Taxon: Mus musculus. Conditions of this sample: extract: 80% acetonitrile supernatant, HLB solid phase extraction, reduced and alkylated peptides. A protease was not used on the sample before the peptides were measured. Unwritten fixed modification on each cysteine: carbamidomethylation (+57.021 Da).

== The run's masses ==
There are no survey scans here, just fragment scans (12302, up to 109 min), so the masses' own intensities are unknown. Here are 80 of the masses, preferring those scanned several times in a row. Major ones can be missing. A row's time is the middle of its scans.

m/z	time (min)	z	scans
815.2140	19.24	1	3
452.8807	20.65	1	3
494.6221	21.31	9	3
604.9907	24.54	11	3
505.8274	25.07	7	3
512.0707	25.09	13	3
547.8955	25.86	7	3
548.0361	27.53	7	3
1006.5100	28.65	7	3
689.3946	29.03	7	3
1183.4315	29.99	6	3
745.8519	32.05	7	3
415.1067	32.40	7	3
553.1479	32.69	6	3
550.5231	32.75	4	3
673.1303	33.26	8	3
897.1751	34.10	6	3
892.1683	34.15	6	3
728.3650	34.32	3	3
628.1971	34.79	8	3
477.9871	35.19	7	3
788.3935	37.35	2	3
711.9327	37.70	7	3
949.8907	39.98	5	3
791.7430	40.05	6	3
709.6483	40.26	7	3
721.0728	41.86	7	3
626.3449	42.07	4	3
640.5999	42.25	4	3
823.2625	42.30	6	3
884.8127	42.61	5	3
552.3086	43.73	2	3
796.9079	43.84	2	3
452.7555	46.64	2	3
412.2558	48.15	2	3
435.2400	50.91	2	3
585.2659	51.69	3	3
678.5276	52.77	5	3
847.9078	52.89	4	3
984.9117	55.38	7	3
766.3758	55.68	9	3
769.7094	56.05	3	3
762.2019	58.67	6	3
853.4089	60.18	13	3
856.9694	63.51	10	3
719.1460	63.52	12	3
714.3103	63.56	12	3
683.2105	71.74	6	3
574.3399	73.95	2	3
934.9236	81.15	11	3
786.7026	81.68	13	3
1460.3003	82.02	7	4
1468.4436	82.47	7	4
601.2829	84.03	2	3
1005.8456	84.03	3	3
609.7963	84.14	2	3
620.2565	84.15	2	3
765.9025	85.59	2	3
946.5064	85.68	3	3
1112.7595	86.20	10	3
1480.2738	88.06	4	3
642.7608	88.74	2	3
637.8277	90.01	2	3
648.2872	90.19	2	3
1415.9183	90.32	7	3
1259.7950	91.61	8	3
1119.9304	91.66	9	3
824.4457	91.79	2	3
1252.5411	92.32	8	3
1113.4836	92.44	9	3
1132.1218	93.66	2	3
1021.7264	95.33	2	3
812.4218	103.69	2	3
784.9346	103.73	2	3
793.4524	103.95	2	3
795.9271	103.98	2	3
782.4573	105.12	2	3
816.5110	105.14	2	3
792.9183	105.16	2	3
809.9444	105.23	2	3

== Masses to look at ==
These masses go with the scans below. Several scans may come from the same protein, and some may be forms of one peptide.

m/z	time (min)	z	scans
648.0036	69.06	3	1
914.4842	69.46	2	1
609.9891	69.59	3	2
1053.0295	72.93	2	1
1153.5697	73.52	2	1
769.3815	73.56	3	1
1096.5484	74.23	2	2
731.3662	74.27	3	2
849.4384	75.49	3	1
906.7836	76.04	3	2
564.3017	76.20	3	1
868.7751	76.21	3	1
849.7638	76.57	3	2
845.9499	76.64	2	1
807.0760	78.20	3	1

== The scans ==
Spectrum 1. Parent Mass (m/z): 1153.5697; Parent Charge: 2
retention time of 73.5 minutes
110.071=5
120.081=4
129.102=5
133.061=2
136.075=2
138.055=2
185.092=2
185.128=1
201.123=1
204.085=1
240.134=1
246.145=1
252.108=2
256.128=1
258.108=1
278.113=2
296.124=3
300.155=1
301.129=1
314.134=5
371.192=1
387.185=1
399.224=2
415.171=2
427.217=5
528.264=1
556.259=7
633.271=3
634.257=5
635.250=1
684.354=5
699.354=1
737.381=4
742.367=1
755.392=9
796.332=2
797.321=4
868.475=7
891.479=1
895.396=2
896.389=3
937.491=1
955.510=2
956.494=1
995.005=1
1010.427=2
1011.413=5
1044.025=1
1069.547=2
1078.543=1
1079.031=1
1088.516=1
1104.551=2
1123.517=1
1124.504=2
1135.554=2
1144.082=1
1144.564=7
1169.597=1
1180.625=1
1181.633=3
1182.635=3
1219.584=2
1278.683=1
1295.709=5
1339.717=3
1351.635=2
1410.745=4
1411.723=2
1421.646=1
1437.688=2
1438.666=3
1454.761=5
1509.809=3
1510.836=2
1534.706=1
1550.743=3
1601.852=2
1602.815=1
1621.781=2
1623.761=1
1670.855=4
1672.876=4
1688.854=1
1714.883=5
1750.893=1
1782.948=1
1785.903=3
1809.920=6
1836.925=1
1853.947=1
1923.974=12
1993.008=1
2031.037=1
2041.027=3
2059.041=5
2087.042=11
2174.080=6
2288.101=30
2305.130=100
Matched peaks:
| m/z | ion |
|---|---|
| 110.07 | imm H |
| 133.06 | y1 |
| 136.08 | imm Y |
| 185.09 | b2 |
| 296.12 | b3-18 |
| 314.13 | b3 |
| 399.22 | a4 |
| 415.17 | YHN internal |
| 427.22 | b4 |
| 528.26 | a5 |
| 556.26 | b5 |
| 634.26 | y5 |
| 684.35 | b6 |
| 737.38 | b7-18 |
| 755.39 | b7 |
| 797.32 | y6 |
| 868.48 | b8 |
| 896.39 | y7 |
| 937.49 | b9-18 |
| 955.51 | b9 |
| 1011.41 | y8 |
| 1044.03 | b18^2 |
| 1069.55 | b10 |
| 1078.54 | b19-18^2 |
| 1079.03 | b19-17^2 |
| 1124.50 | y9 |
| 1144.56 | precursor-18^2 |
| 1182.64 | b11 |
| 1219.58 | y10-18 |
| 1278.68 | b12-17 |
| 1295.71 | b12 |
| 1351.64 | y11 |
| 1410.75 | b13 |
| 1438.67 | y12 |
| 1509.81 | b14 |
| 1534.71 | y13-17 |
| 1672.88 | b15 |
| 1809.92 | b16 |
| 1923.97 | b17 |
| 1993.01 | y17 |
| 2059.04 | a18 |
| 2087.04 | b18 |
| 2174.08 | b19 |
Shortlist:
#1 PSELEKALSNLIDVYHNYSN, 99%

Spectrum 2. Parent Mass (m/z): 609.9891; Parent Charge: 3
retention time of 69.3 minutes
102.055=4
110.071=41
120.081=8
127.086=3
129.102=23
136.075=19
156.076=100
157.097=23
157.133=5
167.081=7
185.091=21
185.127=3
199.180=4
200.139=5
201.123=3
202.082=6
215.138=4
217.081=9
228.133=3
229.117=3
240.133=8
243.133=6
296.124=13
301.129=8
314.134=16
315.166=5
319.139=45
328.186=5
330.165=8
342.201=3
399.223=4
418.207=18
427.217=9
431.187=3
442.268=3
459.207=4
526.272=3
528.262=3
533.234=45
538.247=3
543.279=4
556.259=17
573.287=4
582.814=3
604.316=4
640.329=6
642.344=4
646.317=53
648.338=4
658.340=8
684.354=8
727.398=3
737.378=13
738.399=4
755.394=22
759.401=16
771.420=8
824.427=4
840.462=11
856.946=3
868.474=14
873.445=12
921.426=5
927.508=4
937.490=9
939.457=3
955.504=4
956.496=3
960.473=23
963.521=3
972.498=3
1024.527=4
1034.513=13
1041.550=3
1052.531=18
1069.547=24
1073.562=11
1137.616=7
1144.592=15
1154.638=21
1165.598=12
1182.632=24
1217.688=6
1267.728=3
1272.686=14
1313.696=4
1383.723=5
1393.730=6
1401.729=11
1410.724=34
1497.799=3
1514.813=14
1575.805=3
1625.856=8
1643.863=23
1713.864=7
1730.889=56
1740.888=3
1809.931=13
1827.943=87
Compared with scan 1, the neutral mass is about 478.18 Da lighter. Shared peaks include that scan's b4, b5, b6, b7, b8, b9, b10 and b11. Shifted by that mass: scan 1's y5 to 156.08 (y1 here), y6 to 319.14 (y2 here), y7 to 418.21 (y3 here), y8 to 533.23 (y4 here), y9 to 646.32 (y5 here).
Matched peaks:
| m/z | ion |
|---|---|
| 102.06 | imm E |
| 110.07 | imm H |
| 136.08 | imm Y |
| 156.08 | y1 |
| 157.10 | a2 |
| 157.13 | AL-28 internal |
| 167.08 | b2-18 |
| 185.09 | b2 |
| 185.13 | AL internal |
| 200.14 | KA internal |
| 201.12 | LS internal |
| 202.08 | SN internal |
| 215.14 | EL-28 internal |
| 217.08 | SE internal |
| 228.13 | NL internal |
| 229.12 | ID internal |
| 243.13 | EL internal |
| 296.12 | b3-18 |
| 301.13 | y2-18 |
| 314.13 | b3 |
| 315.17 | LSN internal |
| 319.14 | y2 |
| 328.19 | IDV internal |
| 330.17 | SEL internal |
| 342.20 | LID internal |
| 399.22 | a4 |
| 418.21 | y3 |
| 427.22 | b4 |
| 459.21 | SELE internal |
| 526.27 | b10-18^2 |
| 528.26 | a5 |
| 533.23 | y4 |
| 538.25 | b5-18 |
| 556.26 | b5 |
| 582.81 | b11-18^2 |
| 604.32 | precursor-17^3 |
| 646.32 | y5 |
| 684.35 | b6 |
| 727.40 | a7 |
| 737.38 | b7-18 |
| 755.39 | b7 |
| 759.40 | y6 |
| 856.95 | y15-18^2 |
| 868.47 | b8 |
| 873.45 | y7 |
| 927.51 | a9 |
| 937.49 | b9-18 |
| 955.50 | b9 |
| 960.47 | y8 |
| 1041.55 | a10 |
| 1052.53 | b10-17 |
| 1069.55 | b10 |
| 1073.56 | y9 |
| 1144.59 | y10 |
| 1154.64 | a11 |
| 1165.60 | b11-17 |
| 1182.63 | b11 |
| 1272.69 | y11 |
| 1383.72 | y12-18 |
| 1401.73 | y12 |
| 1497.80 | y13-17 |
| 1514.81 | y13 |
| 1625.86 | y14-18 |
| 1643.86 | y14 |
| 1713.86 | y15-17 |
| 1730.89 | y15 |
| 1827.94 | precursor |
Shortlist:
#1 PSELEKALSNLIDVYH, 99%

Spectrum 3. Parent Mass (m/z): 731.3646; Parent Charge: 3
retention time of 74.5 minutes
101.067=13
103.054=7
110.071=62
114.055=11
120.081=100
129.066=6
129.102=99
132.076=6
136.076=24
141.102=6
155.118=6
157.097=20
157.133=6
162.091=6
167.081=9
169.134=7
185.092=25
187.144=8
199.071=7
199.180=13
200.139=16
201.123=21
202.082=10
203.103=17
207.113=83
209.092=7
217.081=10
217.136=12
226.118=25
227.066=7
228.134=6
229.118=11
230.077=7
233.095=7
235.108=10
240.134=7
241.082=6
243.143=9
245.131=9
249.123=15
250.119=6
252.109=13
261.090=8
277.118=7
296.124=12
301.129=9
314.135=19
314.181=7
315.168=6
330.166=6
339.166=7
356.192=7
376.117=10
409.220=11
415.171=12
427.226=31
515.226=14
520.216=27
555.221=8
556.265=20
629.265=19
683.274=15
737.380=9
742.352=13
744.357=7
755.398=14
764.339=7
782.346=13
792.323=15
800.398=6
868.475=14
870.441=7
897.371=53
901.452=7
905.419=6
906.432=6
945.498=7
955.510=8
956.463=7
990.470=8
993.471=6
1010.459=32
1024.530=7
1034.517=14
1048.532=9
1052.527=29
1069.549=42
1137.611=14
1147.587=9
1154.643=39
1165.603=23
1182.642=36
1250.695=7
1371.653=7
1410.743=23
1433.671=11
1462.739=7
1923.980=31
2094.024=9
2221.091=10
Compared with scan 1, this peptide measures about 114.05 Da lighter. The peaks in common include scan 1's b5, b7, b8, b9, b10, b11, b13 and b17. Shifted by that mass: scan 1's y5 to 520.22 (y4 here), y6 to 683.27 (y5 here), y7 to 782.35 (y6 here), y8 to 897.37 (y7 here), y9 to 1010.46 (y8 here).
Matched peaks:
| m/z | ion |
|---|---|
| 110.07 | imm H |
| 136.08 | imm Y |
| 157.10 | a2 |
| 167.08 | b2-18 |
| 185.09 | b2 |
| 296.12 | b3-18 |
| 314.14 | b3 |
| 315.17 | LSN internal |
| 330.17 | SEL internal |
| 415.17 | YHN internal |
| 427.23 | b4 |
| 515.23 | DVYH internal |
| 520.22 | y4 |
| 556.27 | b5 |
| 683.27 | y5 |
| 737.38 | b7-18 |
| 755.40 | b7 |
| 764.34 | y6-18 |
| 782.35 | y6 |
| 868.48 | b8 |
| 897.37 | y7 |
| 955.51 | b9 |
| 1010.46 | y8 |
| 1052.53 | b10-17 |
| 1069.55 | b10 |
| 1154.64 | a11 |
| 1165.60 | b11-17 |
| 1182.64 | b11 |
| 1410.74 | b13 |
| 1923.98 | b17 |
Shortlist:
#1 PSELEKALSNLIDVYHNYS, 99%

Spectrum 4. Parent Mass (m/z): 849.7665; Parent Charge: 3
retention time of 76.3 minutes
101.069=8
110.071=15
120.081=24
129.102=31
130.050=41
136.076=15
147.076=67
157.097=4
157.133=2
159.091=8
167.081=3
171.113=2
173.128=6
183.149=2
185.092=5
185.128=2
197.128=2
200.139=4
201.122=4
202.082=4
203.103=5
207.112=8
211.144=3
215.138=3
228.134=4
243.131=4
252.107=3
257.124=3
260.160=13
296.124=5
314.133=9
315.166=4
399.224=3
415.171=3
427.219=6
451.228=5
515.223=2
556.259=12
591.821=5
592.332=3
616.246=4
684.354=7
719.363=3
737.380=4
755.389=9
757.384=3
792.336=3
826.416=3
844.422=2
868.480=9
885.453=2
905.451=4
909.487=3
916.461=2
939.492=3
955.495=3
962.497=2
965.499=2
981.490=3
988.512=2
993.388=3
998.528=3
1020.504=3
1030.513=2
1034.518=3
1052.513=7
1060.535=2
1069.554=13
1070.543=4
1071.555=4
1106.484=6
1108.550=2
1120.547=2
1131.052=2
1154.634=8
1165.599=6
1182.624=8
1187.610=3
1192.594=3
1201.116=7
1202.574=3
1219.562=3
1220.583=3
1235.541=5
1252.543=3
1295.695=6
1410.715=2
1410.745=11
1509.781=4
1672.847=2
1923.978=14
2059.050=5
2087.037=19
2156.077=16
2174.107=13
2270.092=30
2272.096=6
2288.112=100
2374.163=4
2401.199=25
Against scan 1, this peptide measures about 241.15 Da heavier. The peaks in common include scan 1's b7, b8, b9, b10, b11, b13, b17 and b18. Moved by the same mass: scan 1's y8 to 1252.54 (y10 here).
Matched peaks:
| m/z | ion |
|---|---|
| 101.07 | imm Q |
| 110.07 | imm H |
| 130.05 | y1-17 |
| 136.08 | imm Y |
| 147.08 | y1 |
| 157.10 | a2 |
| 157.13 | AL-28 internal |
| 167.08 | b2-18 |
| 173.13 | LS-28 internal |
| 185.09 | b2 |
| 185.13 | AL internal |
| 200.14 | KA internal |
| 201.12 | LS internal |
| 202.08 | SN internal |
| 228.13 | NL internal |
| 243.13 | y2-17 |
| 252.11 | HN internal |
| 260.16 | y2 |
| 296.12 | b3-18 |
| 314.13 | b3 |
| 315.17 | LSN internal |
| 399.22 | a4 |
| 415.17 | YHN internal |
| 427.22 | b4 |
| 515.22 | DVYH internal |
| 556.26 | b5 |
| 591.82 | b11^2 |
| 684.35 | b6 |
| 737.38 | b7-18 |
| 755.39 | b7 |
| 868.48 | b8 |
| 955.50 | b9 |
| 962.50 | b17^2 |
| 1052.51 | b10-17 |
| 1069.55 | b10 |
| 1154.63 | a11 |
| 1165.60 | b11-17 |
| 1182.62 | b11 |
| 1192.59 | b21-17^2 |
| 1201.12 | b21^2 |
| 1235.54 | y10-17 |
| 1252.54 | y10 |
| 1410.75 | b13 |
| 1923.98 | b17 |
| 2059.05 | a18 |
| 2087.04 | b18 |
| 2156.08 | b19-18 |
| 2270.09 | b20-18 |
| 2288.11 | b20 |
| 2401.20 | b21 |
Shortlist:
#1 PSELEKALSNLIDVYHNYSNIQ, 99%

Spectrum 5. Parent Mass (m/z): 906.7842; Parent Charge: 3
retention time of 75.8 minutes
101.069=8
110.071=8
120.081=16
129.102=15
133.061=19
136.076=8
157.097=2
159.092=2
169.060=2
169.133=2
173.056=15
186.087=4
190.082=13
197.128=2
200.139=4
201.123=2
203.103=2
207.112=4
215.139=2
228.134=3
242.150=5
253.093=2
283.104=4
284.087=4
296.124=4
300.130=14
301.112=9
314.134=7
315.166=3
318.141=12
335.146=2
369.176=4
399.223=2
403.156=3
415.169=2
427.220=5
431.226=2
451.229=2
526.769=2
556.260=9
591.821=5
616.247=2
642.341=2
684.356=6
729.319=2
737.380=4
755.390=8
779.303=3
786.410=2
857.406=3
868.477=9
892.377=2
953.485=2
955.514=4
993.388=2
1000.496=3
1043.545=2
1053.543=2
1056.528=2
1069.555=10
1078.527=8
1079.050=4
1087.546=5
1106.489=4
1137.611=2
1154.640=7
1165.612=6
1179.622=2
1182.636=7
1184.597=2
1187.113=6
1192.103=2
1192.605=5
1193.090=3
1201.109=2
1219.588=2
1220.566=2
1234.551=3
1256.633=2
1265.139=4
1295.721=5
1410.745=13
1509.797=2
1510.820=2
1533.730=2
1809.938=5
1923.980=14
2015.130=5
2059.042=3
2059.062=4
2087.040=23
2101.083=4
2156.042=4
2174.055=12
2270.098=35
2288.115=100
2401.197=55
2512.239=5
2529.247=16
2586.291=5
Relative to scan 4, this peptide measures about 171.05 Da heavier. Shared peaks include that scan's b11, b11^2, b13, b17, b18, b20, b21 and b21^2.
Matched peaks:
| m/z | ion |
|---|---|
| 110.07 | imm H |
| 133.06 | y1 |
| 136.08 | imm Y |
| 157.10 | a2 |
| 173.06 | y2-17 |
| 186.09 | QG internal |
| 190.08 | y2 |
| 200.14 | KA internal |
| 201.12 | LS internal |
| 228.13 | NL internal |
| 242.15 | IQ internal |
| 296.12 | b3-18 |
| 300.13 | y3-18 |
| 301.11 | y3-17 |
| 314.13 | b3 |
| 315.17 | LSN internal |
| 318.14 | y3 |
| 399.22 | a4 |
| 415.17 | YHN internal |
| 427.22 | b4 |
| 431.23 | y4 |
| 526.77 | b10-17^2 |
| 556.26 | b5 |
| 591.82 | b11^2 |
| 684.36 | b6 |
| 737.38 | b7-18 |
| 755.39 | b7 |
| 868.48 | b8 |
| 892.38 | y8-17 |
| 953.49 | b17-18^2 |
| 955.51 | b9 |
| 1069.56 | b10 |
| 1078.53 | b19-18^2 |
| 1087.55 | b19^2 |
| 1154.64 | a11 |
| 1165.61 | b11-17 |
| 1182.64 | b11 |
| 1192.10 | b21-18^2 |
| 1201.11 | b21^2 |
| 1256.63 | b22-17^2 |
| 1265.14 | b22^2 |
| 1295.72 | b12 |
| 1410.75 | b13 |
| 1809.94 | b16 |
| 1923.98 | b17 |
| 2059.04 | a18 |
| 2087.04 | b18 |
| 2174.06 | b19 |
| 2270.10 | b20-18 |
| 2288.12 | b20 |
| 2401.20 | b21 |
| 2512.24 | b22-17 |
| 2529.25 | b22 |
| 2586.29 | b23 |
Shortlist:
#1 PSELEKALSNLIDVYHNYSNIQGN, 99%

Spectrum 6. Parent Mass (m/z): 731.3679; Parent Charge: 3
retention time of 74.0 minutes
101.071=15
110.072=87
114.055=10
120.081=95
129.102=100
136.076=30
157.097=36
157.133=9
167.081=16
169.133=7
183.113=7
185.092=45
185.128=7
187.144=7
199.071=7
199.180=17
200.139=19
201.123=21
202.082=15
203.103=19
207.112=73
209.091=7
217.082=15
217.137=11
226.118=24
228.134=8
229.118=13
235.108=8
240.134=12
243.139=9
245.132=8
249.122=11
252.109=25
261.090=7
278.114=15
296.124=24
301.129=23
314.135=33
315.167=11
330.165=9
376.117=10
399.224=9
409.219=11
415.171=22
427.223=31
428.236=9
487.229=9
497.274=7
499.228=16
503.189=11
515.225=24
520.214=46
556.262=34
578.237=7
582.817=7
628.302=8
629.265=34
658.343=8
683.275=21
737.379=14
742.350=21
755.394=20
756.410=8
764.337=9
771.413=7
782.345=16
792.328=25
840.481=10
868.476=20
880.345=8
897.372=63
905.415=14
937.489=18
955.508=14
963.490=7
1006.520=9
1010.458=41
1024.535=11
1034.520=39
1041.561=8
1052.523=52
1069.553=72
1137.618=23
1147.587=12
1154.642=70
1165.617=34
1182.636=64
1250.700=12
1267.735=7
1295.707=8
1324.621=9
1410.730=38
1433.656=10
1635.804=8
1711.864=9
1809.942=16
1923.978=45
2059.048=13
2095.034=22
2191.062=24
Same precursor as scan 3. Recurring here: scan 3's b10, b11, b17, y4, y5, y6, y7 and y8.
Matched peaks:
| m/z | ion |
|---|---|
| 110.07 | imm H |
| 136.08 | imm Y |
| 157.10 | a2 |
| 157.13 | AL-28 internal |
| 167.08 | b2-18 |
| 183.11 | LS-18 internal |
| 185.09 | b2 |
| 185.13 | AL internal |
| 199.07 | SE-18 internal |
| 200.14 | KA internal |
| 201.12 | LS internal |
| 202.08 | SN internal |
| 217.08 | SE internal |
| 228.13 | NL internal |
| 229.12 | ID internal |
| 252.11 | HN internal |
| 278.11 | NY internal |
| 296.12 | b3-18 |
| 301.13 | YH internal |
| 314.14 | b3 |
| 315.17 | LSN internal |
| 330.17 | SEL internal |
| 399.22 | a4 |
| 415.17 | YHN internal |
| 427.22 | b4 |
| 503.19 | y4-17 |
| 515.23 | DVYH internal |
| 520.21 | y4 |
| 556.26 | b5 |
| 578.24 | YHNY internal |
| 582.82 | b11-18^2 |
| 683.28 | y5 |
| 737.38 | b7-18 |
| 755.39 | b7 |
| 764.34 | y6-18 |
| 782.35 | y6 |
| 840.48 | a8 |
| 868.48 | b8 |
| 880.35 | y7-17 |
| 897.37 | y7 |
| 937.49 | b9-18 |
| 955.51 | b9 |
| 1010.46 | y8 |
| 1041.56 | a10 |
| 1052.52 | b10-17 |
| 1069.55 | b10 |
| 1154.64 | a11 |
| 1165.62 | b11-17 |
| 1182.64 | b11 |
| 1324.62 | y11 |
| 1809.94 | b16 |
| 1923.98 | b17 |
| 2095.03 | y18 |
Shortlist:
#1 PSELEKALSNLIDVYHNYS, 99%

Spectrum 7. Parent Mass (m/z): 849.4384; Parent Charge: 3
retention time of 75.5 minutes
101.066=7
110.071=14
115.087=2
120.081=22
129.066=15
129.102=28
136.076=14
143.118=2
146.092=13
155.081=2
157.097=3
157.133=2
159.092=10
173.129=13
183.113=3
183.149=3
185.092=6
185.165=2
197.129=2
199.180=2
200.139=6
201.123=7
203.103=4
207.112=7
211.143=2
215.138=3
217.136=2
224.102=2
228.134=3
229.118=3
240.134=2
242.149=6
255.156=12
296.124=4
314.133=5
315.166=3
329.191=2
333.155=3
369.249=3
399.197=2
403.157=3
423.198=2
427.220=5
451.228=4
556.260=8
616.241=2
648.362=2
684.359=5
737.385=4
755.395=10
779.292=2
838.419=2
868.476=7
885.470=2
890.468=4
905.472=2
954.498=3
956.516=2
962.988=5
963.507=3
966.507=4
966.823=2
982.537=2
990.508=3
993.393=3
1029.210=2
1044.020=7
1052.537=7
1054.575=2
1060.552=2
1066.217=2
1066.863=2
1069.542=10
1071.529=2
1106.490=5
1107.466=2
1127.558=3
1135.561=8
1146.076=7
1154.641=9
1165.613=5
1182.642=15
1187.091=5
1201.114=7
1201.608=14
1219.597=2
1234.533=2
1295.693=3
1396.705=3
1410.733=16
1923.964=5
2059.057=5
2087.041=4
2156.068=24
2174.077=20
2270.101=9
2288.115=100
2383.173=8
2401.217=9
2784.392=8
Relative to scan 4, the neutral mass is about 0.98 Da lighter. Shared peaks include scan 4's b10, b11, b13, b17, b18, b20, b21 and b21^2. Moved by the same mass: that scan's y1 to 146.09.
Matched peaks:
| m/z | ion |
|---|---|
| 110.07 | imm H |
| 129.07 | y1-17 |
| 136.08 | imm Y |
| 146.09 | y1 |
| 157.10 | a2 |
| 173.13 | LS-28 internal |
| 183.11 | LS-18 internal |
| 185.09 | b2 |
| 200.14 | KA internal |
| 201.12 | LS internal |
| 228.13 | NL internal |
| 229.12 | ID internal |
| 242.15 | y2-17 |
| 296.12 | b3-18 |
| 314.13 | b3 |
| 315.17 | LSN internal |
| 427.22 | b4 |
| 556.26 | b5 |
| 648.36 | b12^2 |
| 684.36 | b6 |
| 737.39 | b7-18 |
| 755.40 | b7 |
| 868.48 | b8 |
| 905.47 | b16^2 |
| 1044.02 | b18^2 |
| 1052.54 | b10-17 |
| 1060.55 | y18^2 |
| 1069.54 | b10 |
| 1135.56 | b20-18^2 |
| 1154.64 | a11 |
| 1165.61 | b11-17 |
| 1182.64 | b11 |
| 1201.11 | b21^2 |
| 1201.61 | b21^2 iso1 |
| 1234.53 | y10-17 |
| 1410.73 | b13 |
| 1923.96 | b17 |
| 2059.06 | a18 |
| 2087.04 | b18 |
| 2156.07 | b19-18 |
| 2174.08 | b19 |
| 2270.10 | b20-18 |
| 2288.12 | b20 |
| 2383.17 | b21-18 |
| 2401.22 | b21 |
Shortlist:
#1 PSELEKALSNLIDVYHNYSNIQ-(amid), 99%

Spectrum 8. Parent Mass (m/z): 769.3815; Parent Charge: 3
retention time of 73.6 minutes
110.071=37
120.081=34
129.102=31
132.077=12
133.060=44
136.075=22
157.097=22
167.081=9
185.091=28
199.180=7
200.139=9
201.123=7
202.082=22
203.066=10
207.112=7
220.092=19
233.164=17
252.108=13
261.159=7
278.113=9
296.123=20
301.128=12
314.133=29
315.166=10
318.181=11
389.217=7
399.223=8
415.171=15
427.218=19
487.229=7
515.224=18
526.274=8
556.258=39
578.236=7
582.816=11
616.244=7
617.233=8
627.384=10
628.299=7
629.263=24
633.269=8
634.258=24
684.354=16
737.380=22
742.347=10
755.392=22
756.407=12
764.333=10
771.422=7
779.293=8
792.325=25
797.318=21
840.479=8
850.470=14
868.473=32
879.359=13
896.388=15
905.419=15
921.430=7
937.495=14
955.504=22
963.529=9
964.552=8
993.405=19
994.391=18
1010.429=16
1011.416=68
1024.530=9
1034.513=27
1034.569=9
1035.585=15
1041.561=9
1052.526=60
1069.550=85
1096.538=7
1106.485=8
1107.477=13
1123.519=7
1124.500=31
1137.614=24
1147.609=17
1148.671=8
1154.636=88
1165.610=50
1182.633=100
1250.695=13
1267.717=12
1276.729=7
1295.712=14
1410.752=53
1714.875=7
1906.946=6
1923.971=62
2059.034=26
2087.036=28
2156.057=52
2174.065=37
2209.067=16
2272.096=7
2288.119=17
Same neutral mass as scan 1, at another charge and at about the same time. Recurring here: scan 1's b18, b19, y1, y5, y6, y7, y8 and y9.
Matched peaks:
| m/z | ion |
|---|---|
| 110.07 | imm H |
| 133.06 | y1 |
| 136.08 | imm Y |
| 157.10 | a2 |
| 167.08 | b2-18 |
| 185.09 | b2 |
| 200.14 | KA internal |
| 201.12 | LS internal |
| 202.08 | y2-18 |
| 203.07 | y2-17 |
| 220.09 | y2 |
| 252.11 | HN internal |
| 278.11 | NY internal |
| 296.12 | b3-18 |
| 301.13 | YH internal |
| 314.13 | b3 |
| 315.17 | LSN internal |
| 399.22 | a4 |
| 415.17 | YHN internal |
| 427.22 | b4 |
| 515.22 | DVYH internal |
| 526.27 | b10-18^2 |
| 556.26 | b5 |
| 578.24 | YHNY internal |
| 582.82 | b11-18^2 |
| 616.24 | y5-18 |
| 617.23 | y5-17 |
| 634.26 | y5 |
| 684.35 | b6 |
| 737.38 | b7-18 |
| 755.39 | b7 |
| 797.32 | y6 |
| 840.48 | a8 |
| 850.47 | b8-18 |
| 868.47 | b8 |
| 879.36 | y7-17 |
| 896.39 | y7 |
| 937.50 | b9-18 |
| 955.50 | b9 |
| 993.41 | y8-18 |
| 994.39 | y8-17 |
| 1011.42 | y8 |
| 1041.56 | a10 |
| 1052.53 | b10-17 |
| 1069.55 | b10 |
| 1106.49 | y9-18 |
| 1107.48 | y9-17 |
| 1124.50 | y9 |
| 1154.64 | a11 |
| 1165.61 | b11-17 |
| 1182.63 | b11 |
| 1267.72 | a12 |
| 1295.71 | b12 |
| 1410.75 | b13 |
| 1906.95 | b17-17 |
| 1923.97 | b17 |
| 2059.03 | a18 |
| 2087.04 | b18 |
| 2156.06 | b19-18 |
| 2174.07 | b19 |
| 2209.07 | y19 |
Shortlist:
#1 PSELEKALSNLIDVYHNYSN, 99%

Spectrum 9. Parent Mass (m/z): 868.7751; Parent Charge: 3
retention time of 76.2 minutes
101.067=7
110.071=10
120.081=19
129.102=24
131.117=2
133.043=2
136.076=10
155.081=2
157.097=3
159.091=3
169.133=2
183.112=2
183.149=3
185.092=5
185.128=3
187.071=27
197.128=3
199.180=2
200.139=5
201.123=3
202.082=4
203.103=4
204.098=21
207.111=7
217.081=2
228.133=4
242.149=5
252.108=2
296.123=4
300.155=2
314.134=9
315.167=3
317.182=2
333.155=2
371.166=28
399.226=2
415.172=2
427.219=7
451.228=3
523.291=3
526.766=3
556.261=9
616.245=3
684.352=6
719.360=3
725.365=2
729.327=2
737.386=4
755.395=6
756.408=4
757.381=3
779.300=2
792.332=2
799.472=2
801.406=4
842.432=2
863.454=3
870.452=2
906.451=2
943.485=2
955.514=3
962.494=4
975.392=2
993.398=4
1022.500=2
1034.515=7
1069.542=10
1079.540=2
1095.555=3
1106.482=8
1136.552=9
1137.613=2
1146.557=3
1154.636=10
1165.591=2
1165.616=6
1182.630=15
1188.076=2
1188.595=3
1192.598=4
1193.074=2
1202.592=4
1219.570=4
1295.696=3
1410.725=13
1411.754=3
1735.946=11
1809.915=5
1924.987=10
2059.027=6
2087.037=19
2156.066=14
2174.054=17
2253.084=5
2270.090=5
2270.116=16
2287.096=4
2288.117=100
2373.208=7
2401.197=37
Compared with scan 4, the neutral mass is about 57.03 Da heavier. The peaks in common include scan 4's b9, b10, b11, b13, b17^2, b18, b20 and b21. Moved by the same mass: scan 4's y1 to 204.10 (y2 here), y2 to 317.18 (y3 here).
Matched peaks:
| m/z | ion |
|---|---|
| 110.07 | imm H |
| 136.08 | imm Y |
| 157.10 | a2 |
| 183.11 | LS-18 internal |
| 185.09 | b2 |
| 185.13 | AL internal |
| 187.07 | y2-17 |
| 200.14 | KA internal |
| 201.12 | LS internal |
| 202.08 | SN internal |
| 204.10 | y2 |
| 217.08 | SE internal |
| 228.13 | NL internal |
| 242.15 | IQ internal |
| 252.11 | HN internal |
| 296.12 | b3-18 |
| 300.16 | y3-17 |
| 314.13 | b3 |
| 315.17 | LSN internal |
| 317.18 | y3 |
| 399.23 | a4 |
| 415.17 | YHN internal |
| 427.22 | b4 |
| 526.77 | b10-17^2 |
| 556.26 | b5 |
| 684.35 | b6 |
| 737.39 | b7-18 |
| 755.40 | b7 |
| 955.51 | b9 |
| 962.49 | b17^2 |
| 1069.54 | b10 |
| 1154.64 | a11 |
| 1165.62 | b11-17 |
| 1182.63 | b11 |
| 1192.60 | b21-17^2 |
| 1295.70 | b12 |
| 1410.73 | b13 |
| 1809.92 | b16 |
| 2087.04 | b18 |
| 2156.07 | b19-18 |
| 2174.05 | b19 |
| 2270.12 | b20-18 |
| 2288.12 | b20 |
| 2373.21 | a21 |
| 2401.20 | b21 |
Shortlist:
#1 PSELEKALSNLIDVYHNYSNIQG, 90%

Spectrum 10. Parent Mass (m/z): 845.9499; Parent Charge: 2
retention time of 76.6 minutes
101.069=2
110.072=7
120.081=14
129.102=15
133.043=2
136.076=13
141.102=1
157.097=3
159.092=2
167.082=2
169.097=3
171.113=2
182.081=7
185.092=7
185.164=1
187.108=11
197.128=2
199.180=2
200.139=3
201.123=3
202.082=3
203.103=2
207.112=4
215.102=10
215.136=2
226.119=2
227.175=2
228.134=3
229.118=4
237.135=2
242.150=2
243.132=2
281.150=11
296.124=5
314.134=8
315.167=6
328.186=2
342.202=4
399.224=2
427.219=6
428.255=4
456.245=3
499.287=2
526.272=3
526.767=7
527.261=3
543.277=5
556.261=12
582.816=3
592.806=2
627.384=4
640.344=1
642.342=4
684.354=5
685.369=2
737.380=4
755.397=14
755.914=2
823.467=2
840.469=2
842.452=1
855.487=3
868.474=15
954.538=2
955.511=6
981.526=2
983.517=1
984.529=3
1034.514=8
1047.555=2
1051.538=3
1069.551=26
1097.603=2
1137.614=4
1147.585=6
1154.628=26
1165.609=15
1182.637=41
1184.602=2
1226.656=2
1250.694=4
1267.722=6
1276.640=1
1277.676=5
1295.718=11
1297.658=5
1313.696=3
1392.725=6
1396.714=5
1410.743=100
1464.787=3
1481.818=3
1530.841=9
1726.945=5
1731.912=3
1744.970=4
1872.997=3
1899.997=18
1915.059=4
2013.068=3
Compared with scan 2, this peptide measures about 137.06 Da lighter. Shared peaks include that scan's b4, b5, b6, b7, b8, b9, b10 and b11. Shifted by that mass: that scan's y2 to 182.08 (y1 here), y3 to 281.15 (y2 here).
Matched peaks:
| m/z | ion |
|---|---|
| 136.08 | imm Y |
| 157.10 | a2 |
| 167.08 | b2-18 |
| 182.08 | y1 |
| 185.09 | b2 |
| 187.11 | DV-28 internal |
| 199.18 | LI-28 internal |
| 200.14 | KA internal |
| 201.12 | LS internal |
| 202.08 | SN internal |
| 215.10 | DV internal |
| 227.18 | LI internal |
| 228.13 | NL internal |
| 229.12 | ID internal |
| 243.13 | EL internal |
| 281.15 | y2 |
| 296.12 | b3-18 |
| 314.13 | b3 |
| 315.17 | LSN internal |
| 328.19 | IDV internal |
| 342.20 | LID internal |
| 399.22 | a4 |
| 427.22 | b4 |
| 456.25 | NLID internal |
| 526.27 | b10-18^2 |
| 526.77 | b10-17^2 |
| 556.26 | b5 |
| 582.82 | b11-18^2 |
| 684.35 | b6 |
| 737.38 | b7-18 |
| 755.40 | b7 |
| 868.47 | b8 |
| 955.51 | b9 |
| 1051.54 | b10-18 |
| 1069.55 | b10 |
| 1165.61 | b11-17 |
| 1182.64 | b11 |
| 1267.72 | a12 |
| 1295.72 | b12 |
| 1392.73 | b13-18 |
| 1410.74 | b13 |
Shortlist:
#1 PSELEKALSNLIDVY, 99%

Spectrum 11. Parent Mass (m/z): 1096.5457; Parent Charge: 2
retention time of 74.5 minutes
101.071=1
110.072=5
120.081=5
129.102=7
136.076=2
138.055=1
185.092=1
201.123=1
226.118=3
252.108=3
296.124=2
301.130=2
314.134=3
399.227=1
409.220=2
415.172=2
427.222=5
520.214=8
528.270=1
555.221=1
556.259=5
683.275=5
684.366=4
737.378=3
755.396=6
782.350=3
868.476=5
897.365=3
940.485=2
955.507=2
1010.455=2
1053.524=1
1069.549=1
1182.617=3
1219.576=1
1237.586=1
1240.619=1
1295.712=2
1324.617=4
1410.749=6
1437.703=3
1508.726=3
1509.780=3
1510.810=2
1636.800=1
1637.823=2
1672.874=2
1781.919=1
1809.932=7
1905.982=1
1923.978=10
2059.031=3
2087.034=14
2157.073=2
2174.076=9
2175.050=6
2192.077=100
Same neutral mass as scan 3, at another charge and at about the same time. Shared peaks include scan 3's b11, b13, b17, y4, y5, y6, y7 and y8.
Matched peaks:
| m/z | ion |
|---|---|
| 110.07 | imm H |
| 136.08 | imm Y |
| 185.09 | b2 |
| 201.12 | LS internal |
| 252.11 | HN internal |
| 296.12 | b3-18 |
| 301.13 | YH internal |
| 314.13 | b3 |
| 415.17 | YHN internal |
| 427.22 | b4 |
| 520.21 | y4 |
| 556.26 | b5 |
| 683.28 | y5 |
| 684.37 | b6 |
| 737.38 | b7-18 |
| 755.40 | b7 |
| 782.35 | y6 |
| 868.48 | b8 |
| 897.37 | y7 |
| 955.51 | b9 |
| 1010.46 | y8 |
| 1069.55 | b10 |
| 1182.62 | b11 |
| 1219.58 | y10-18 |
| 1237.59 | y10 |
| 1295.71 | b12 |
| 1324.62 | y11 |
| 1410.75 | b13 |
| 1437.70 | y12 |
| 1508.73 | y13 |
| 1672.87 | b15 |
| 1809.93 | b16 |
| 1905.98 | b17-18 |
| 1923.98 | b17 |
| 2087.03 | b18 |
| 2192.08 | precursor |
Shortlist:
#1 PSELEKALSNLIDVYHNYS, 99%

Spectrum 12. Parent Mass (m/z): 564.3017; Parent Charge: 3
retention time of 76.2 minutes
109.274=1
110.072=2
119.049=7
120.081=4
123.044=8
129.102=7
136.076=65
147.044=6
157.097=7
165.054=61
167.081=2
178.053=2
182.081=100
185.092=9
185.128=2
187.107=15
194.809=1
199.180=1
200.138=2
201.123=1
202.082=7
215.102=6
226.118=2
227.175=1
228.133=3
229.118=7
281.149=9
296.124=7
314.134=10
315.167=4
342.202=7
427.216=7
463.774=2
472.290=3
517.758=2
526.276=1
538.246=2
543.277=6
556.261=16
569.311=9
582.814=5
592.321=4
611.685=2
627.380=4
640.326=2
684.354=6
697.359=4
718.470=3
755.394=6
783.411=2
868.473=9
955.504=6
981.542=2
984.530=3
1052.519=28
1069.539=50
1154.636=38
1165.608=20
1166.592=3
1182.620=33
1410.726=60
The same neutral mass as scan 10, in a different charge state and at about the same time. Recurring here: scan 10's b7, b8, b9, b10, b11, b13, y1 and y2.
Matched peaks:
| m/z | ion |
|---|---|
| 136.08 | imm Y |
| 157.10 | a2 |
| 167.08 | b2-18 |
| 182.08 | y1 |
| 185.09 | b2 |
| 185.13 | AL internal |
| 187.11 | DV-28 internal |
| 199.18 | LI-28 internal |
| 200.14 | KA internal |
| 201.12 | LS internal |
| 202.08 | SN internal |
| 215.10 | DV internal |
| 227.18 | LI internal |
| 228.13 | NL internal |
| 229.12 | ID internal |
| 281.15 | y2 |
| 296.12 | b3-18 |
| 314.13 | b3 |
| 315.17 | LSN internal |
| 342.20 | LID internal |
| 427.22 | b4 |
| 526.28 | b10-18^2 |
| 538.25 | b5-18 |
| 556.26 | b5 |
| 582.81 | b11-18^2 |
| 684.35 | b6 |
| 697.36 | b13-17^2 |
| 755.39 | b7 |
| 868.47 | b8 |
| 955.50 | b9 |
| 1052.52 | b10-17 |
| 1069.54 | b10 |
| 1154.64 | a11 |
| 1165.61 | b11-17 |
| 1182.62 | b11 |
| 1410.73 | b13 |
Shortlist:
#1 PSELEKALSNLIDVY, 99%

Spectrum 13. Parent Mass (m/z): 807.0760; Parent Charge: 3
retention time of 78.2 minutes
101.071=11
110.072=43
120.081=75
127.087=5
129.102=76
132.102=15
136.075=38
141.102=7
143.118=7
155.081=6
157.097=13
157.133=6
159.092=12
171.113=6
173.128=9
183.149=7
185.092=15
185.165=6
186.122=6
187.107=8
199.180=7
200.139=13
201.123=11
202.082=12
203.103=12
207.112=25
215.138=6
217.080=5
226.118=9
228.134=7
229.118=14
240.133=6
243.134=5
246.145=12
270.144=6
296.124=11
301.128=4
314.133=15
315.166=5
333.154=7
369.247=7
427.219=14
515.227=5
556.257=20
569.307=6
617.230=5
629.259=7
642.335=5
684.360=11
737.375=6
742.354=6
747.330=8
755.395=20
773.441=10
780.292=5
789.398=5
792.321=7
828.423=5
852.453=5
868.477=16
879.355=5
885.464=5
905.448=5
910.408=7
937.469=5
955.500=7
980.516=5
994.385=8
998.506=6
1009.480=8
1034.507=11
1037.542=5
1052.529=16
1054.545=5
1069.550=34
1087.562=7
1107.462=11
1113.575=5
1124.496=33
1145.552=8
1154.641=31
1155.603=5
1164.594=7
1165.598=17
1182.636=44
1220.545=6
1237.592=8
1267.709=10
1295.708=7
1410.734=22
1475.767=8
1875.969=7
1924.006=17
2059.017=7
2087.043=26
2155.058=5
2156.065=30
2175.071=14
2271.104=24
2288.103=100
Against scan 1, the neutral mass is about 113.08 Da heavier. Recurring here: that scan's b8, b9, b10, b11, b12, b13, b17 and b18. Shifted by that mass: scan 1's y1 to 246.15 (y2 here), y5 to 747.33 (y6 here), y6 to 910.41 (y7 here), y7 to 1009.48 (y8 here), y8 to 1124.50 (y9 here).
Matched peaks:
| m/z | ion |
|---|---|
| 110.07 | imm H |
| 132.10 | y1 |
| 136.08 | imm Y |
| 157.10 | a2 |
| 173.13 | LS-28 internal |
| 185.09 | b2 |
| 200.14 | KA internal |
| 201.12 | LS internal |
| 202.08 | SN internal |
| 215.14 | EL-28 internal |
| 217.08 | SE internal |
| 228.13 | y2-18 |
| 229.12 | y2-17 |
| 243.13 | EL internal |
| 246.15 | y2 |
| 296.12 | b3-18 |
| 301.13 | YH internal |
| 314.13 | b3 |
| 315.17 | y3-18 |
| 427.22 | b4 |
| 515.23 | DVYH internal |
| 556.26 | b5 |
| 684.36 | b6 |
| 737.38 | b7-18 |
| 747.33 | y6 |
| 755.40 | b7 |
| 828.42 | b15-17^2 |
| 868.48 | b8 |
| 910.41 | y7 |
| 955.50 | b9 |
| 1009.48 | y8 |
| 1052.53 | b10-17 |
| 1069.55 | b10 |
| 1087.56 | b19^2 |
| 1107.46 | y9-17 |
| 1124.50 | y9 |
| 1154.64 | a11 |
| 1165.60 | b11-17 |
| 1182.64 | b11 |
| 1220.55 | y10-17 |
| 1237.59 | y10 |
| 1295.71 | b12 |
| 1410.73 | b13 |
| 1924.01 | b17 |
| 2087.04 | b18 |
| 2156.07 | b19-18 |
| 2271.10 | b20-17 |
| 2288.10 | b20 |
Shortlist:
#1 PSELEKALSNLIDVYHNYSNI, 99%

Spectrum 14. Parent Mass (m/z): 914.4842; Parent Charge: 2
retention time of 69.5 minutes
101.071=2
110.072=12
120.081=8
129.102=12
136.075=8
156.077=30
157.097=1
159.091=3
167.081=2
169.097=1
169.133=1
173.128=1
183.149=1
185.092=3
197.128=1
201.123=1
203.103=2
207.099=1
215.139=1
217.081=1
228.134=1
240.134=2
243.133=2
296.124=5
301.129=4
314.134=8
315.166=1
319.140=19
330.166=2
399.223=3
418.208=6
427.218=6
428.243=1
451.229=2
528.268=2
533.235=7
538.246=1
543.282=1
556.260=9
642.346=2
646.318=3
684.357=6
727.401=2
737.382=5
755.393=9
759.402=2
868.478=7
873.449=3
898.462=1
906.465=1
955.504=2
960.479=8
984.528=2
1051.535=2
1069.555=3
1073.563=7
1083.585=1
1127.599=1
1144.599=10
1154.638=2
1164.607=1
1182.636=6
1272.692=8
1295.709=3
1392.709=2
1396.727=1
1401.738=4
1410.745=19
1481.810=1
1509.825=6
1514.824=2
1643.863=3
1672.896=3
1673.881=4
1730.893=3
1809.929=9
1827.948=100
The same neutral mass as scan 2, at another charge and at about the same time. Recurring here: scan 2's y8, y9, y10, y11, y12, y13, y14 and y15.
Matched peaks:
| m/z | ion |
|---|---|
| 110.07 | imm H |
| 136.08 | imm Y |
| 156.08 | y1 |
| 157.10 | a2 |
| 167.08 | b2-18 |
| 173.13 | LS-28 internal |
| 185.09 | b2 |
| 201.12 | LS internal |
| 215.14 | EL-28 internal |
| 217.08 | SE internal |
| 228.13 | NL internal |
| 243.13 | EL internal |
| 296.12 | b3-18 |
| 301.13 | y2-18 |
| 314.13 | b3 |
| 315.17 | LSN internal |
| 319.14 | y2 |
| 330.17 | SEL internal |
| 399.22 | a4 |
| 418.21 | y3 |
| 427.22 | b4 |
| 528.27 | a5 |
| 533.24 | y4 |
| 538.25 | b5-18 |
| 556.26 | b5 |
| 646.32 | y5 |
| 684.36 | b6 |
| 727.40 | a7 |
| 737.38 | b7-18 |
| 755.39 | b7 |
| 759.40 | y6 |
| 868.48 | b8 |
| 873.45 | y7 |
| 955.50 | b9 |
| 960.48 | y8 |
| 1051.54 | b10-18 |
| 1069.56 | b10 |
| 1073.56 | y9 |
| 1144.60 | y10 |
| 1154.64 | a11 |
| 1182.64 | b11 |
| 1272.69 | y11 |
| 1295.71 | b12 |
| 1401.74 | y12 |
| 1410.75 | b13 |
| 1509.83 | b14 |
| 1514.82 | y13 |
| 1643.86 | y14 |
| 1730.89 | y15 |
| 1827.95 | precursor |
Shortlist:
#1 PSELEKALSNLIDVYH, 90%

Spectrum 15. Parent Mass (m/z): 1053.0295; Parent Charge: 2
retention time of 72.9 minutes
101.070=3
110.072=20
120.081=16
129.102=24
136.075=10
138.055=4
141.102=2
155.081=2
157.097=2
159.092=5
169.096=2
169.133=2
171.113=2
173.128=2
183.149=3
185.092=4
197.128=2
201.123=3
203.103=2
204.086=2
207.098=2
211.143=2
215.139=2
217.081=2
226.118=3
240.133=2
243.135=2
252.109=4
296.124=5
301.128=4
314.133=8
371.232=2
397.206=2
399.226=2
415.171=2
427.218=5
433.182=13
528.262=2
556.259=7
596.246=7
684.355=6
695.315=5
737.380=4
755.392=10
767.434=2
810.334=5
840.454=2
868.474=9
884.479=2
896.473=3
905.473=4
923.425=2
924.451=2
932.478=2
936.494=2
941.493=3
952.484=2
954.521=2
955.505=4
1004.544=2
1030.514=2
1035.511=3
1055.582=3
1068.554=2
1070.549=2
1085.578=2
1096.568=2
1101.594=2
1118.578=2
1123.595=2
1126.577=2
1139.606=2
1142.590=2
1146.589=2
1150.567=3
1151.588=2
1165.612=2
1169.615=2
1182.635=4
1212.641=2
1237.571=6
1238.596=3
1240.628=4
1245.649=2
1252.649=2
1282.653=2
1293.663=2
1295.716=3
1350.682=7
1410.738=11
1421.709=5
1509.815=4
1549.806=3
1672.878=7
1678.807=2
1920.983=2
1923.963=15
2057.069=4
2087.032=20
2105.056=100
Relative to scan 3, this peptide measures about 87.03 Da lighter. Recurring here: that scan's b4, b5, b7, b8, b9, b11, b13 and b17. Moved by the same mass: that scan's y4 to 433.18 (y3 here), y5 to 596.25 (y4 here), y6 to 695.32 (y5 here), y7 to 810.33 (y6 here), y8 to 923.43 (y7 here).
Matched peaks:
| m/z | ion |
|---|---|
| 110.07 | imm H |
| 136.08 | imm Y |
| 157.10 | a2 |
| 173.13 | LS-28 internal |
| 185.09 | b2 |
| 201.12 | LS internal |
| 215.14 | EL-28 internal |
| 217.08 | SE internal |
| 243.14 | EL internal |
| 252.11 | HN internal |
| 296.12 | y2 |
| 301.13 | YH internal |
| 314.13 | b3 |
| 399.23 | a4 |
| 415.17 | y3-18 |
| 427.22 | b4 |
| 433.18 | y3 |
| 528.26 | a5 |
| 556.26 | b5 |
| 596.25 | y4 |
| 684.36 | b6 |
| 695.32 | y5 |
| 737.38 | b7-18 |
| 755.39 | b7 |
| 810.33 | y6 |
| 868.47 | b8 |
| 896.47 | y15^2 |
| 905.47 | b16^2 |
| 923.43 | y7 |
| 952.48 | y16-17^2 |
| 955.51 | b9 |
| 1165.61 | b11-17 |
| 1182.64 | b11 |
| 1237.57 | y10 |
| 1295.72 | b12 |
| 1350.68 | y11 |
| 1410.74 | b13 |
| 1421.71 | y12 |
| 1509.82 | b14 |
| 1549.81 | y13 |
| 1672.88 | b15 |
| 1920.98 | y16 |
| 1923.96 | b17 |
| 2105.06 | precursor |
Shortlist:
#1 PSELEKALSNLIDVYHNY, 99%

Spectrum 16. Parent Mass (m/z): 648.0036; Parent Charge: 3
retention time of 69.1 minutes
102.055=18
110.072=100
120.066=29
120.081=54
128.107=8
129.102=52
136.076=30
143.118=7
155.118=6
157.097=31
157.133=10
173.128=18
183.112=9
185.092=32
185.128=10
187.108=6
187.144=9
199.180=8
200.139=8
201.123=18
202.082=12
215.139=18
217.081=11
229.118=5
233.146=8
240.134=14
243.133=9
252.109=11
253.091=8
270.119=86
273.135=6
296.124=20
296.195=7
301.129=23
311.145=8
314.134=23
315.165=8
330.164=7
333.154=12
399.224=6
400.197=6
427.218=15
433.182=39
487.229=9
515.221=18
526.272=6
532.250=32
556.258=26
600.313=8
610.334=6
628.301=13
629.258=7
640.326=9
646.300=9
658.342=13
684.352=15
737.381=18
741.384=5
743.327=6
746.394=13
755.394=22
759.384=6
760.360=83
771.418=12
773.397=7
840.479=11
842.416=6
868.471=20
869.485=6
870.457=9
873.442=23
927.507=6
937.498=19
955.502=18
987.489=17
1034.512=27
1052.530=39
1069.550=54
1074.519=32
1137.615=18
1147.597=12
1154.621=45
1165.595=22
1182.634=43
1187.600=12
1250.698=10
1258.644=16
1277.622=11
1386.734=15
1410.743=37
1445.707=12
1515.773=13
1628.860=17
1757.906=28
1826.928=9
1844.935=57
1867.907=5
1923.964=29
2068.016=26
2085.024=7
Against scan 14, this peptide measures about 114.04 Da heavier. The peaks in common include that scan's b5, b6, b7, b8, b9, b10, b11 and b13. Moved by the same mass: that scan's y1 to 270.12 (y2 here), y2 to 433.18 (y3 here), y3 to 532.25 (y4 here), y5 to 760.36 (y6 here), y6 to 873.44 (y7 here).
Matched peaks:
| m/z | ion |
|---|---|
| 102.06 | imm E |
| 110.07 | imm H |
| 136.08 | imm Y |
| 157.10 | a2 |
| 157.13 | AL-28 internal |
| 173.13 | LS-28 internal |
| 183.11 | LS-18 internal |
| 185.09 | b2 |
| 185.13 | AL internal |
| 200.14 | KA internal |
| 201.12 | LS internal |
| 202.08 | SN internal |
| 215.14 | EL-28 internal |
| 217.08 | SE internal |
| 229.12 | ID internal |
| 243.13 | EL internal |
| 252.11 | y2-18 |
| 253.09 | y2-17 |
| 270.12 | y2 |
| 273.14 | YH-28 internal |
| 296.12 | b3-18 |
| 301.13 | YH internal |
| 314.13 | b3 |
| 315.17 | LSN internal |
| 330.16 | SEL internal |
| 399.22 | a4 |
| 400.20 | VYH internal |
| 427.22 | b4 |
| 433.18 | y3 |
| 515.22 | y4-17 |
| 526.27 | b10-18^2 |
| 532.25 | y4 |
| 556.26 | b5 |
| 684.35 | b6 |
| 737.38 | b7-18 |
| 743.33 | y6-17 |
| 755.39 | b7 |
| 760.36 | y6 |
| 840.48 | a8 |
| 868.47 | b8 |
| 870.46 | y15-18^2 |
| 873.44 | y7 |
| 927.51 | a9 |
| 937.50 | b9-18 |
| 955.50 | b9 |
| 987.49 | y8 |
| 1052.53 | b10-17 |
| 1069.55 | b10 |
| 1074.52 | y9 |
| 1182.63 | b11 |
| 1187.60 | y10 |
| 1258.64 | y11 |
| 1386.73 | y12 |
| 1410.74 | b13 |
| 1515.77 | y13 |
| 1628.86 | y14 |
| 1757.91 | y15 |
| 1826.93 | y16-18 |
| 1844.94 | y16 |
Shortlist:
#1 PSELEKALSNLIDVYHN, 99%

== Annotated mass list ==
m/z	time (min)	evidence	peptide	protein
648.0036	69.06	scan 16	PSELEKALSNLIDVYHN	S100a8
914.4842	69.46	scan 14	PSELEKALSNLIDVYH	S100a8
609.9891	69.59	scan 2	PSELEKALSNLIDVYH	S100a8
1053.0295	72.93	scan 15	PSELEKALSNLIDVYHNY	S100a8
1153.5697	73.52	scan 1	PSELEKALSNLIDVYHNYSN	S100a8
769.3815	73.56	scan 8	PSELEKALSNLIDVYHNYSN	S100a8
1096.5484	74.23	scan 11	PSELEKALSNLIDVYHNYS	S100a8
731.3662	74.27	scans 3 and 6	PSELEKALSNLIDVYHNYS	S100a8
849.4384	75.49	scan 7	PSELEKALSNLIDVYHNYSNIQ-(amid)	S100a8
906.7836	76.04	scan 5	PSELEKALSNLIDVYHNYSNIQGN	S100a8
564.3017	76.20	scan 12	PSELEKALSNLIDVY	S100a8
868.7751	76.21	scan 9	PSELEKALSNLIDVYHNYSNIQG	S100a8
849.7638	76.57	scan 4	PSELEKALSNLIDVYHNYSNIQ	S100a8
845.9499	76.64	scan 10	PSELEKALSNLIDVY	S100a8
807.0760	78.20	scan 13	PSELEKALSNLIDVYHNYSNI	S100a8

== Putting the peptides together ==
- Scans 1, 2, 3, 4, 5, 6, 7, 8, 9, 10, 11, 12, 13, 14, 15 and 16: 10 peptides of Protein S100-A8 (S100a8, P27005). These scans cover residues 2-25 of its 89 residues.